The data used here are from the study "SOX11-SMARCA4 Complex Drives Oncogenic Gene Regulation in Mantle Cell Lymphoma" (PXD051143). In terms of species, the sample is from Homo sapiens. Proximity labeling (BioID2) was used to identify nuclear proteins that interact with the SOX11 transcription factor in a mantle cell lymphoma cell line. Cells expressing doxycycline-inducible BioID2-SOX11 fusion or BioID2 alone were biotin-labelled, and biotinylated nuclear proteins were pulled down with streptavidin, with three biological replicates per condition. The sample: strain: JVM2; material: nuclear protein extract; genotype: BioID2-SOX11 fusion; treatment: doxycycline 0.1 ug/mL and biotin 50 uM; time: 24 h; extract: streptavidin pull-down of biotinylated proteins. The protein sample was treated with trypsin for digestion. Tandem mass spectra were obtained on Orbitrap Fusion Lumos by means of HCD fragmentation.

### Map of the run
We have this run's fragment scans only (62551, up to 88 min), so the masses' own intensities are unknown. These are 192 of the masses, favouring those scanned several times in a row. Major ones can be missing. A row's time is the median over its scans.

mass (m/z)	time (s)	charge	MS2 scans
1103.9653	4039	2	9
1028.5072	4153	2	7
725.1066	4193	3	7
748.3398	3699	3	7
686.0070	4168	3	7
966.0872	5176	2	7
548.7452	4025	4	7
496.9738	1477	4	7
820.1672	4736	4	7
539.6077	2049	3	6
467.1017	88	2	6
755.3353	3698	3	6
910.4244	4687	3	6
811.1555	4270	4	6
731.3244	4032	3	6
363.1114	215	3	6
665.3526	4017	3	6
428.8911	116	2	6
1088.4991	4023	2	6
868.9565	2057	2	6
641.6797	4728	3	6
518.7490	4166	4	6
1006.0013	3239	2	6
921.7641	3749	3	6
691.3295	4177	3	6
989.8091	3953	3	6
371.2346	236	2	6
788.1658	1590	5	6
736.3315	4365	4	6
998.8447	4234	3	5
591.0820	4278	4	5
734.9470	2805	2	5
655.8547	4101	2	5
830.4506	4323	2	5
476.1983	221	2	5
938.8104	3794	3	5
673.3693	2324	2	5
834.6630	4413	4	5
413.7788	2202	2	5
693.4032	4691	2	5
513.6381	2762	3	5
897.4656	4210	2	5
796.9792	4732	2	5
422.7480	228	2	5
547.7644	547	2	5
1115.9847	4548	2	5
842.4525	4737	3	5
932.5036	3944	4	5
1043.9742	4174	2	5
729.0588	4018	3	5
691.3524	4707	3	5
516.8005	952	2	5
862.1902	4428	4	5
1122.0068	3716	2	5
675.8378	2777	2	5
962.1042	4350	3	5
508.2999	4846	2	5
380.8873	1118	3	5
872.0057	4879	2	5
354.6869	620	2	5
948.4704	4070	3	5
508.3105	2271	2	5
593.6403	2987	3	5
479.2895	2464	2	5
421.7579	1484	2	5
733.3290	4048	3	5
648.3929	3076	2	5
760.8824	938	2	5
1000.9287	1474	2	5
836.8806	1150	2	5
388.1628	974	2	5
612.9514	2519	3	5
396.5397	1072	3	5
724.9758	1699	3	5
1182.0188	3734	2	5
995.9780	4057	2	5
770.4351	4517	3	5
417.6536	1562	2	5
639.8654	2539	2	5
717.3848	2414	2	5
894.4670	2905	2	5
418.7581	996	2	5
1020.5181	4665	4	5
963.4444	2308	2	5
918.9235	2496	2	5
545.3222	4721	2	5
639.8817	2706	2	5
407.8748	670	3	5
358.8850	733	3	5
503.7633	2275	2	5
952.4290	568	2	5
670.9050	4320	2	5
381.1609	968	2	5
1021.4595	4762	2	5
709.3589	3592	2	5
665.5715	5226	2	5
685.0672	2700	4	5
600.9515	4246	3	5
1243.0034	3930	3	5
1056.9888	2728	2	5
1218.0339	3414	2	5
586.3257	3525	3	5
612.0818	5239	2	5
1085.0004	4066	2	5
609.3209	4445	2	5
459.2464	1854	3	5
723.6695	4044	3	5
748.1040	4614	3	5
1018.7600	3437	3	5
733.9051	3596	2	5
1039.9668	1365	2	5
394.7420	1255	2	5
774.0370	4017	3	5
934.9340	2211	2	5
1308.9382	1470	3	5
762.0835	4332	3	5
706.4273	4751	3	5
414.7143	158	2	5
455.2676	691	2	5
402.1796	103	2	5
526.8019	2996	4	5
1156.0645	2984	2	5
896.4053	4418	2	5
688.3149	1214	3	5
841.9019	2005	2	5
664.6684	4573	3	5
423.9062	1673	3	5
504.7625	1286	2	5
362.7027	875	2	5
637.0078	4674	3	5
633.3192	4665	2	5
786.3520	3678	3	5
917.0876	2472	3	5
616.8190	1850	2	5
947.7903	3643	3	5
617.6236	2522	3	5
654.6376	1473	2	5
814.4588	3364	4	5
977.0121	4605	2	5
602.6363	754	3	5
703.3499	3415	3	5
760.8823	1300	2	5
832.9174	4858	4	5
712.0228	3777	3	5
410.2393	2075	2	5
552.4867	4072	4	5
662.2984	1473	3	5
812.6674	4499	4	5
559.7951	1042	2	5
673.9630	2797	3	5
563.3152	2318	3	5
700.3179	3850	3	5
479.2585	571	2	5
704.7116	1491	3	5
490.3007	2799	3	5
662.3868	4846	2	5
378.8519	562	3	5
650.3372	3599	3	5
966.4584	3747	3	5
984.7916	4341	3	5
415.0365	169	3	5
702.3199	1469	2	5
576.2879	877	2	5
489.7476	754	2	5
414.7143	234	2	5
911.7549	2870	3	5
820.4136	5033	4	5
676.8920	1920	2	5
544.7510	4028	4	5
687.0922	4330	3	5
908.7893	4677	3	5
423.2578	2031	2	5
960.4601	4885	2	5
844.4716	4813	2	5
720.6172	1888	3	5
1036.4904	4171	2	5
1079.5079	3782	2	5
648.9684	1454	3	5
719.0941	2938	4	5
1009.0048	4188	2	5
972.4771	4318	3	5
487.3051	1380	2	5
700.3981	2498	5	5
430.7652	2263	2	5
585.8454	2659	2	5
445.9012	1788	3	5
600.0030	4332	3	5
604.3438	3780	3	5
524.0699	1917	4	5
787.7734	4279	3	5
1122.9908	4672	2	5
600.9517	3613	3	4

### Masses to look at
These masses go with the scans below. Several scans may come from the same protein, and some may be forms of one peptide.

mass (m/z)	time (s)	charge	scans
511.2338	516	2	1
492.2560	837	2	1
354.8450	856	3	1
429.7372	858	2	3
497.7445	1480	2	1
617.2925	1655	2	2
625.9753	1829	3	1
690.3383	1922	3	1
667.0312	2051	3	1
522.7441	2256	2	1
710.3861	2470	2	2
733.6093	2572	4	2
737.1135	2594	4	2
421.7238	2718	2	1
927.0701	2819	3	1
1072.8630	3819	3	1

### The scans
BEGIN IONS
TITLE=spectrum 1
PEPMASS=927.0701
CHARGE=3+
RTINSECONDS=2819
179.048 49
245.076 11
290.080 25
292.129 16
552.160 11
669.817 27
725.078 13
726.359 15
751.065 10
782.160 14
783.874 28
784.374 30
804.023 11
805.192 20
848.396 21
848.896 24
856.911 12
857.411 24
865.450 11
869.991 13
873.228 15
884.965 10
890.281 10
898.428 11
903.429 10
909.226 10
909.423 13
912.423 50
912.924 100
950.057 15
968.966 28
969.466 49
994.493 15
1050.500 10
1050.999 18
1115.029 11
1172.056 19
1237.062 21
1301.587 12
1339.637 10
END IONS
First choice: TDRLEHLESQELDEQIYQEDEC(+57.02)
Confidence: very high
Not ruled out: none in contention
Protein: Transcription factor ETV6 (ETV6, P41212)
Annotated peaks: 179.048 is y1 | 552.160 is y4 | 865.450 is b7 | 994.493 is b8 | 669.817 is b11++ | 726.359 is b12++ | 783.874 is b13++ | 848.396 is b14++ | 912.423 is b15++ | 968.966 is b16++ | 1050.500 is b17++ | 290.080 is y2-H2O | 784.374 is b13++ iso1 | 848.896 is b14++ iso1 | 912.924 is b15++ iso1 | 969.466 is b16++ iso1 | 1050.999 is b17++ iso1

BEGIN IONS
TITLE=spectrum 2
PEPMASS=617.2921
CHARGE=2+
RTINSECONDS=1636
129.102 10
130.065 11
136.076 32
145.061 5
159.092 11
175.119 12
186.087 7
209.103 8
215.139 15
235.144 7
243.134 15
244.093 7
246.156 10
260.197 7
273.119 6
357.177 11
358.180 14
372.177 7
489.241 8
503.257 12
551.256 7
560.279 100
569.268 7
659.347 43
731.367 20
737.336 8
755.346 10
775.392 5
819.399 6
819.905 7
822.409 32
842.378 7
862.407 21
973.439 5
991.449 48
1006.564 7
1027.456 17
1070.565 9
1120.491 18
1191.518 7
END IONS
First choice: IEEMLENAER
Confidence: very high
Not ruled out: none in contention
Protein: Double-strand break repair protein MRE11 (MRE11, P49959)
Annotated peaks: 175.119 is y1 | 489.241 is y4 | 731.367 is y6 | 862.407 is y7 | 991.449 is y8 | 1120.491 is y9 | 243.134 is b2 | 372.177 is b3 | 973.439 is y8-H2O | 215.139 is a2 | 357.177 is internal LEN

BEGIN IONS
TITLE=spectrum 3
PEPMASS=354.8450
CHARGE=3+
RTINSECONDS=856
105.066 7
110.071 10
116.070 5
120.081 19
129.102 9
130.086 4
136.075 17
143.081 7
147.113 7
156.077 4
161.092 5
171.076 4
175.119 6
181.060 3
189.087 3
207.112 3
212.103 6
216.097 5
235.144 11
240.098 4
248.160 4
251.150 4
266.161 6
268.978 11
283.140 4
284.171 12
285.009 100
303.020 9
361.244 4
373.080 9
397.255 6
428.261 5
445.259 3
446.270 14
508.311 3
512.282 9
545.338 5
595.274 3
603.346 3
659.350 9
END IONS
First choice: SQSTFDIHK
Confidence: very high
Not ruled out: none in contention
Protein: Chromodomain-helicase-DNA-binding protein 8 (CHD8, Q9HCK8)
Annotated peaks: 147.113 is y1 | 284.171 is y2 | 397.255 is y3 | 512.282 is y4 | 659.350 is y5 | 216.097 is b2 | 129.102 is y1-H2O | 130.086 is y1-NH3 | 266.161 is y2-H2O | 110.071 is Imm-H | 120.081 is Imm-F

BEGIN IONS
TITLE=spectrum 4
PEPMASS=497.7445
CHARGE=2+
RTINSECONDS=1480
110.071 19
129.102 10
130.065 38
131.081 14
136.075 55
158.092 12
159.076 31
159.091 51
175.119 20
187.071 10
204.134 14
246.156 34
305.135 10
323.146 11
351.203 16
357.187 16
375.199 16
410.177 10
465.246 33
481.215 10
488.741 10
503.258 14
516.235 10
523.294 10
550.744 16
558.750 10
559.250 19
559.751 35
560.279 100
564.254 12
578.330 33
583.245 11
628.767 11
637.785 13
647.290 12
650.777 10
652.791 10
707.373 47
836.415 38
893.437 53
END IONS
First choice: TGEEINFGK
Confidence: very high
Not ruled out: none in contention
Protein: Double-strand break repair protein MRE11 (MRE11, P49959)
Annotated peaks: 204.134 is y2 | 351.203 is y3 | 465.246 is y4 | 578.330 is y5 | 707.373 is y6 | 836.415 is y7 | 893.437 is y8 | 159.076 is b2 | 129.102 is y1-H2O | 131.081 is a2 | 488.741 is prec-H2O++

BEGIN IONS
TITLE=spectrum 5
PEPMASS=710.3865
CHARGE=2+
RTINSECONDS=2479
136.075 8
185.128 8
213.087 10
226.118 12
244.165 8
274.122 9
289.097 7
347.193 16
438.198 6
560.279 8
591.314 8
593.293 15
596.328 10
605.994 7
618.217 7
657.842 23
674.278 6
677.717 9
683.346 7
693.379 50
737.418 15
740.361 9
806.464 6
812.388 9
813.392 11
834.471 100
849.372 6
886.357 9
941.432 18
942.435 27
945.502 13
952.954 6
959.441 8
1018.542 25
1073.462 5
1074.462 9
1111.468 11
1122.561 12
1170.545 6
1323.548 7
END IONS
First choice: LALC(+57.02)QPPGPELPK
Confidence: high
Not ruled out: none in contention
Protein: Chromodomain-helicase-DNA-binding protein 8 (CHD8, Q9HCK8)
Annotated peaks: 244.165 is y2 | 737.418 is y7 | 834.471 is y8 | 1122.561 is y10 | 185.128 is b2 | 945.502 is y9-NH3 | 591.314 is internal PPGPEL

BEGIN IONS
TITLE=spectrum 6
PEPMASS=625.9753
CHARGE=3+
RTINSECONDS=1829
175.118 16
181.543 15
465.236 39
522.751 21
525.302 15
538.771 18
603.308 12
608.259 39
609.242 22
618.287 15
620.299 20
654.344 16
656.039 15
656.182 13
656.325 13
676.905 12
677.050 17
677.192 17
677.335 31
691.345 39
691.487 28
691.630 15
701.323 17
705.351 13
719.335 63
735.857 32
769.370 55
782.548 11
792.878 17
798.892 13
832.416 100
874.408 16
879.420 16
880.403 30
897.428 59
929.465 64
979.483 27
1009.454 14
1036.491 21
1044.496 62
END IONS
First choice: KYNPDTLFQDESYKK
Confidence: very high
Not ruled out: none in contention
Protein: Chromodomain-helicase-DNA-binding protein 8 (CHD8, Q9HCK8)
Annotated peaks: 525.302 is y4 | 654.344 is y5 | 769.370 is y6 | 897.428 is y7 | 1044.496 is y8 | 522.751 is y8++ | 735.857 is y12++ | 792.878 is y13++ | 874.408 is y14++ | 618.287 is b5 | 719.335 is b6 | 832.416 is b7 | 979.483 is b8 | 879.420 is y7-H2O | 880.403 is y7-NH3 | 701.323 is b6-H2O | 620.299 is prec-NH3+++

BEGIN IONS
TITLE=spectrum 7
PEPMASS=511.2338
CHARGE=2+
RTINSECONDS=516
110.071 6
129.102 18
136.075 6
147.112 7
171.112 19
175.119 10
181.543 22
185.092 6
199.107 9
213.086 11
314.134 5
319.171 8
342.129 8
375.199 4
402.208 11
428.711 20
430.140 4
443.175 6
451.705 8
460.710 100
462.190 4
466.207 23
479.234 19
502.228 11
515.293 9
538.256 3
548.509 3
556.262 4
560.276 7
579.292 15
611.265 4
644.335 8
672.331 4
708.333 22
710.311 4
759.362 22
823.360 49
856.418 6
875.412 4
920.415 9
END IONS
First choice: TPDEIM(+15.99)SGR
Confidence: very high
Not ruled out: none in contention
Protein: Transcription factor ETV6 (ETV6, P41212)
Annotated peaks: 175.119 is y1 | 319.171 is y3 | 466.207 is y4 | 579.292 is y5 | 708.333 is y6 | 823.360 is y7 | 920.415 is y8 | 460.710 is y8++ | 199.107 is b2 | 314.134 is b3 | 443.175 is b4 | 556.262 is b5 | 402.208 is y4-CH4SO | 515.293 is y5-CH4SO | 644.335 is y6-CH4SO | 759.362 is y7-CH4SO | 856.418 is y8-CH4SO | 428.711 is y8-CH4SO++ | 451.705 is y8-H2O++ | 171.112 is a2 | 479.234 is prec-CH4SO++ | 502.228 is prec-H2O++ | 185.092 is internal PD-CO | 213.086 is internal PD | 342.129 is internal PDE

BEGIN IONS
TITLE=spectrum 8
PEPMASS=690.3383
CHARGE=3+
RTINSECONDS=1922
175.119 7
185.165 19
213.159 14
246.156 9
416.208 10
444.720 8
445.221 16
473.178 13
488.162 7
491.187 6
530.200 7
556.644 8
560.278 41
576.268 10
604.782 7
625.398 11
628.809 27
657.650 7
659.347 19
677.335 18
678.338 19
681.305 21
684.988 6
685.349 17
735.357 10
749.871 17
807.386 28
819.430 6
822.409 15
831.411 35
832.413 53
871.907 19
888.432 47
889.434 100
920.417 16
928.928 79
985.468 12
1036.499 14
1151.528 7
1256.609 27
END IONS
First choice: VLNEDELPSVRPEEEGEK
Confidence: high
Not ruled out: none in contention
Protein: Chromodomain-helicase-DNA-binding protein 8 (CHD8, Q9HCK8)
Annotated peaks: 1256.609 is y11 | 628.809 is y11++ | 685.349 is y12++ | 749.871 is y13++ | 807.386 is y14++ | 871.907 is y15++ | 928.928 is y16++ | 985.468 is y17++ | 213.159 is b2 | 920.417 is y16-NH3++ | 888.432 is b16-H2O++ | 185.165 is a2 | 488.162 is internal NEDE

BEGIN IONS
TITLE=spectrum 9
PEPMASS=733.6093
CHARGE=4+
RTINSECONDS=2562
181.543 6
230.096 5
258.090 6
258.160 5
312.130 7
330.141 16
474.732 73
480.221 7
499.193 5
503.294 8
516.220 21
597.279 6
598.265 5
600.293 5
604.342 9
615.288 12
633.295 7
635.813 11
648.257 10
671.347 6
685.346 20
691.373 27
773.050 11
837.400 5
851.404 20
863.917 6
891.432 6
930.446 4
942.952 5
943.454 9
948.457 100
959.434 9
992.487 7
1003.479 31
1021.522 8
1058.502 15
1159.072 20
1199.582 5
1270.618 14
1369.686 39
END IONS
First choice: NSQWVPTLPNSSHHLDAVPC(+57.02)STTINR
Confidence: high
Not ruled out: none in contention
Protein: SWI/SNF-related matrix-associated actin-dependent regulator of chromatin subfamily B member 1 (SMARCB1, Q12824)
Annotated peaks: 503.294 is y4 | 604.342 is y5 | 691.373 is y6 | 851.404 is y7 | 948.457 is y8 | 474.732 is y8++ | 1003.479 is y18++ | 1159.072 is y21++ | 773.050 is y21+++ | 330.141 is b3 | 516.220 is b4 | 615.288 is b5 | 942.952 is b17++ | 992.487 is b18++ | 930.446 is y8-H2O | 312.130 is b3-H2O | 499.193 is b4-NH3 | 597.279 is b5-H2O | 598.265 is b5-NH3 | 230.096 is internal PC(+57.02)-CO | 258.090 is internal PC(+57.02) | 943.454 is b17++ iso1

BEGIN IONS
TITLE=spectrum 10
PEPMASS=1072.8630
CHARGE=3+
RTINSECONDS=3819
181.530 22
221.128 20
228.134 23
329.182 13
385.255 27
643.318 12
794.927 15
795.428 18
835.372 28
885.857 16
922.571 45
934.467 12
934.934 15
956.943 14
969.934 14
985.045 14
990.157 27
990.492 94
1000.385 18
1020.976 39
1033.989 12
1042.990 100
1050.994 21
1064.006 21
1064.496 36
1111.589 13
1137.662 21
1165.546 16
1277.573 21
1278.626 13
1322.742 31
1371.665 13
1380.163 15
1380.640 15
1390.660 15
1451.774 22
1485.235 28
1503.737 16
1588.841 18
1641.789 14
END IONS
First choice: TFPLC(+57.02)FDDHDPAVIHENASQPEVLVPIR
Confidence: high
Not ruled out: none in contention
Protein: SWI/SNF-related matrix-associated actin-dependent regulator of chromatin subfamily B member 1 (SMARCB1, Q12824)
Annotated peaks: 385.255 is y3 | 922.571 is y8 | 1137.662 is y10 | 1322.742 is y12 | 1451.774 is y13 | 1588.841 is y14 | 794.927 is y14++ | 985.045 is y18++ | 990.157 is y26+++ | 221.128 is a2 | 795.428 is y14++ iso1

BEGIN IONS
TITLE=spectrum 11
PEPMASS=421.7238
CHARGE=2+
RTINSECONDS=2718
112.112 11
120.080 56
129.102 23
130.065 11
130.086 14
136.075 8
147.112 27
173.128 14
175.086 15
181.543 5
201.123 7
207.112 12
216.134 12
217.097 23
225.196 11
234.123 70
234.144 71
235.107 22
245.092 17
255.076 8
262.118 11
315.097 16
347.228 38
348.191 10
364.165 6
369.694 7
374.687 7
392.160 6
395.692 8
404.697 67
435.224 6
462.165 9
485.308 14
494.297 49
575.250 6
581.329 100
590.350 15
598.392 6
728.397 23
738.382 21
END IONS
First choice: NFSFLSK
Confidence: very high
Not ruled out: none in contention
Protein: Chromodomain-helicase-DNA-binding protein 8 (CHD8, Q9HCK8) (or a close relative)
Annotated peaks: 147.112 is y1 | 234.144 is y2 | 347.228 is y3 | 494.297 is y4 | 581.329 is y5 | 728.397 is y6 | 262.118 is b2 | 129.102 is y1-H2O | 130.086 is y1-NH3 | 216.134 is y2-H2O | 245.092 is b2-NH3 | 234.123 is a2 | 173.128 is internal LS-CO | 201.123 is internal LS | 207.112 is internal FS-CO | 217.097 is internal FS-H2O | 235.107 is internal FS | 348.191 is internal SFL | 435.224 is internal SFLS | 120.080 is Imm-F

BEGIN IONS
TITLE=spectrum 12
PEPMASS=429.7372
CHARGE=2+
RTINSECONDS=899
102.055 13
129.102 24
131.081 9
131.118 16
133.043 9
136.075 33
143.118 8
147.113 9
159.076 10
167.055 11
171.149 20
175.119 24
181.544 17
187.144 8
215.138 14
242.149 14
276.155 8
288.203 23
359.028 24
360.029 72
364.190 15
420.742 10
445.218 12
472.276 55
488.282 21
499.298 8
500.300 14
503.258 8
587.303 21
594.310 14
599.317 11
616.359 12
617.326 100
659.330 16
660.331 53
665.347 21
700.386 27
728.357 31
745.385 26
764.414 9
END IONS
First choice: LQEAELR
Confidence: very high
Not ruled out: none in contention
Protein: A-kinase anchor protein 17A (AKAP17A, Q02040)
Annotated peaks: 175.119 is y1 | 288.203 is y2 | 488.282 is y4 | 617.326 is y5 | 745.385 is y6 | 242.149 is b2 | 599.317 is y5-H2O | 728.357 is y6-NH3 | 364.190 is y6-H2O++ | 102.055 is Imm-E

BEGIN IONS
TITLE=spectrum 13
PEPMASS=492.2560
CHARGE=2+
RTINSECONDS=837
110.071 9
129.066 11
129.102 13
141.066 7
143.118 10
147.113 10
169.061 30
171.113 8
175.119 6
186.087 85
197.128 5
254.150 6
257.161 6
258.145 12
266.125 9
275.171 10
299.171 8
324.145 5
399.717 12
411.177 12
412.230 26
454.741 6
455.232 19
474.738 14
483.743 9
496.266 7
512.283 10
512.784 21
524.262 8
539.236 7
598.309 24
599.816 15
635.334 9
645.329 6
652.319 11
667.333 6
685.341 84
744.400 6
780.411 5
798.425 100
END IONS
First choice: GQLSWHQK
Confidence: very high
Not ruled out: none in contention
Protein: SWI/SNF-related matrix-associated actin-dependent regulator of chromatin subfamily B member 1 (SMARCB1, Q12824)
Annotated peaks: 147.113 is y1 | 275.171 is y2 | 412.230 is y3 | 598.309 is y4 | 685.341 is y5 | 798.425 is y6 | 399.717 is y6++ | 186.087 is b2 | 299.171 is b3 | 129.102 is y1-H2O | 257.161 is y2-H2O | 258.145 is y2-NH3 | 667.333 is y5-H2O | 780.411 is y6-H2O | 454.741 is y7-H2O++ | 455.232 is y7-NH3++ | 169.061 is b2-NH3 | 483.743 is prec-NH3++ | 266.125 is internal HQ | 324.145 is internal WH | 411.177 is internal SWH | 524.262 is internal LSWH | 539.236 is internal SWHQ | 110.071 is Imm-H

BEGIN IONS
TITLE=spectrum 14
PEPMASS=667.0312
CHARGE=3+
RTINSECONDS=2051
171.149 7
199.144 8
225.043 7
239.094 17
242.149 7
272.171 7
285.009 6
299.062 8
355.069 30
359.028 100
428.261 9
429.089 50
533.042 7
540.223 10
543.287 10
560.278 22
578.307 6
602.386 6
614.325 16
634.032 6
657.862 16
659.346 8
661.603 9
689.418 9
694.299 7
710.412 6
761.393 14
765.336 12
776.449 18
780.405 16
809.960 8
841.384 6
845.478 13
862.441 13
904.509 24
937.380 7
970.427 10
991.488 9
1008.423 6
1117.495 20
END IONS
First choice: VVLQPQAGSSQGASSGLSVVK
Confidence: high
Not ruled out: none in contention
Protein: Chromodomain-helicase-DNA-binding protein 8 (CHD8, Q9HCK8)
Annotated peaks: 602.386 is y6 | 689.418 is y7 | 776.449 is y8 | 904.509 is y10 | 780.405 is y17++ | 199.144 is b2 | 171.149 is a2
Looks chimeric with: HLC(+57.02)EPGADGAETFADGVPR/3 at m/z 666.97, with 272.171 is y2 | 428.261 is y4 | 540.223 is b4 | 543.287 is y5 | 614.325 is y6 | 694.299 is b6 | 761.393 is y7 | 765.336 is b7 | 862.441 is y8 | 937.380 is b9 | 991.488 is y9 | 1008.423 is b10

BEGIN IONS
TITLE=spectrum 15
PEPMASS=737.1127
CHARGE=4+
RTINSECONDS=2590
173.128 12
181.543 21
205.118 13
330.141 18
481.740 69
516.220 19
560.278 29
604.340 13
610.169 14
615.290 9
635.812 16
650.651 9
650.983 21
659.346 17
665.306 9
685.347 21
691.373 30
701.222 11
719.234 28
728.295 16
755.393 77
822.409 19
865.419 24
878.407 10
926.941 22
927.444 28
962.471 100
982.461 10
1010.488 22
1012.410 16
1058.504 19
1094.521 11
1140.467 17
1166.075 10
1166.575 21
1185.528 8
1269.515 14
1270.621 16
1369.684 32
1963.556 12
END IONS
First choice: NSQWVPTLPNSSHHLDAVPC(+71.04)STTINR
Confidence: low
Not ruled out: none in contention
Protein: SWI/SNF-related matrix-associated actin-dependent regulator of chromatin subfamily B member 1 (SMARCB1, Q12824), if the peptide is right
Annotated peaks: 604.340 is y5 | 691.373 is y6 | 865.419 is y7 | 962.471 is y8 | 481.740 is y8++ | 1010.488 is y18++ | 1166.075 is y21++ | 330.141 is b3 | 516.220 is b4 | 615.290 is b5 | 1166.575 is y21++ iso1

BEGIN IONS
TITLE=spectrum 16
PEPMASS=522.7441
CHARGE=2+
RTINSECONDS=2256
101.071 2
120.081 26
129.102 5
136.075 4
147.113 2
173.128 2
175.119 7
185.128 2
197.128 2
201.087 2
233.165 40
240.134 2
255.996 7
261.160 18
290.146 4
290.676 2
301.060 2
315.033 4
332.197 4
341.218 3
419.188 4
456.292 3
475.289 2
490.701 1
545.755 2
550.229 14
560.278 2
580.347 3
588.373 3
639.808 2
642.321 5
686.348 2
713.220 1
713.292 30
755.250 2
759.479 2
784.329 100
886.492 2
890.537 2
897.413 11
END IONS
First choice: FLAYMEDR
Confidence: very high
Not ruled out: none in contention
Protein: Chromodomain-helicase-DNA-binding protein 8 (CHD8, Q9HCK8)
Annotated peaks: 175.119 is y1 | 290.146 is y2 | 419.188 is y3 | 550.229 is y4 | 713.292 is y5 | 784.329 is y6 | 897.413 is y7 | 261.160 is b2 | 332.197 is b3 | 233.165 is a2 | 185.128 is internal LA | 120.081 is Imm-F | 136.075 is Imm-Y

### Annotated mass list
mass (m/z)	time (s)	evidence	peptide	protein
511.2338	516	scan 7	TPDEIM(+15.99)SGR	ETV6
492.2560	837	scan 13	GQLSWHQK	SMARCB1
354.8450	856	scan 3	SQSTFDIHK	CHD8
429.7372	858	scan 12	LQEAELR	AKAP17A
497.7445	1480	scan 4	TGEEINFGK	MRE11
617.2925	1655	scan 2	IEEMLENAER	MRE11
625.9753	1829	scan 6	KYNPDTLFQDESYKK	CHD8
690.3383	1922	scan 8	VLNEDELPSVRPEEEGEK	CHD8
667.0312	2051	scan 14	VVLQPQAGSSQGASSGLSVVK	CHD8
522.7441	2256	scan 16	FLAYMEDR	CHD8
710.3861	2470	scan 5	LALC(+57.02)QPPGPELPK	CHD8
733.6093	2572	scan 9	NSQWVPTLPNSSHHLDAVPC(+57.02)STTINR	SMARCB1
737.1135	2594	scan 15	NSQWVPTLPNSSHHLDAVPC(+71.04)STTINR (only a guess)	SMARCB1, if the peptide is right
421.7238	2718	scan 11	NFSFLSK	CHD8 (or a close relative)
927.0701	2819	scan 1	TDRLEHLESQELDEQIYQEDEC(+57.02)	ETV6
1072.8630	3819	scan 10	TFPLC(+57.02)FDDHDPAVIHENASQPEVLVPIR	SMARCB1

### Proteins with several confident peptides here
- Scans 1 and 7: 2 peptides of Transcription factor ETV6 (ETV6, P41212). These scans cover residues 422-452 of its 452 residues.
- Scans 2 and 4: 2 peptides of Double-strand break repair protein MRE11 (MRE11, P49959). These scans cover residues 340-349 and 408-416 of its 708 residues.
- Scans 3, 5, 6, 8, 11, 14 and 16: 7 peptides of Chromodomain-helicase-DNA-binding protein 8 (CHD8, Q9HCK8). These scans cover residues 400-420, 483-500, 1068-1074, 1540-1548, 1554-1568, 1910-1922 and 2353-2360 of its 2581 residues. 1 of the peptides could also come from a close relative.
- Scans 9, 10 and 13: 3 peptides of SWI/SNF-related matrix-associated actin-dependent regulator of chromatin subfamily B member 1 (SMARCB1, Q12824). These scans cover residues 128-153, 163-190 and 317-324 of its 385 residues. Scan 15 may belong here too.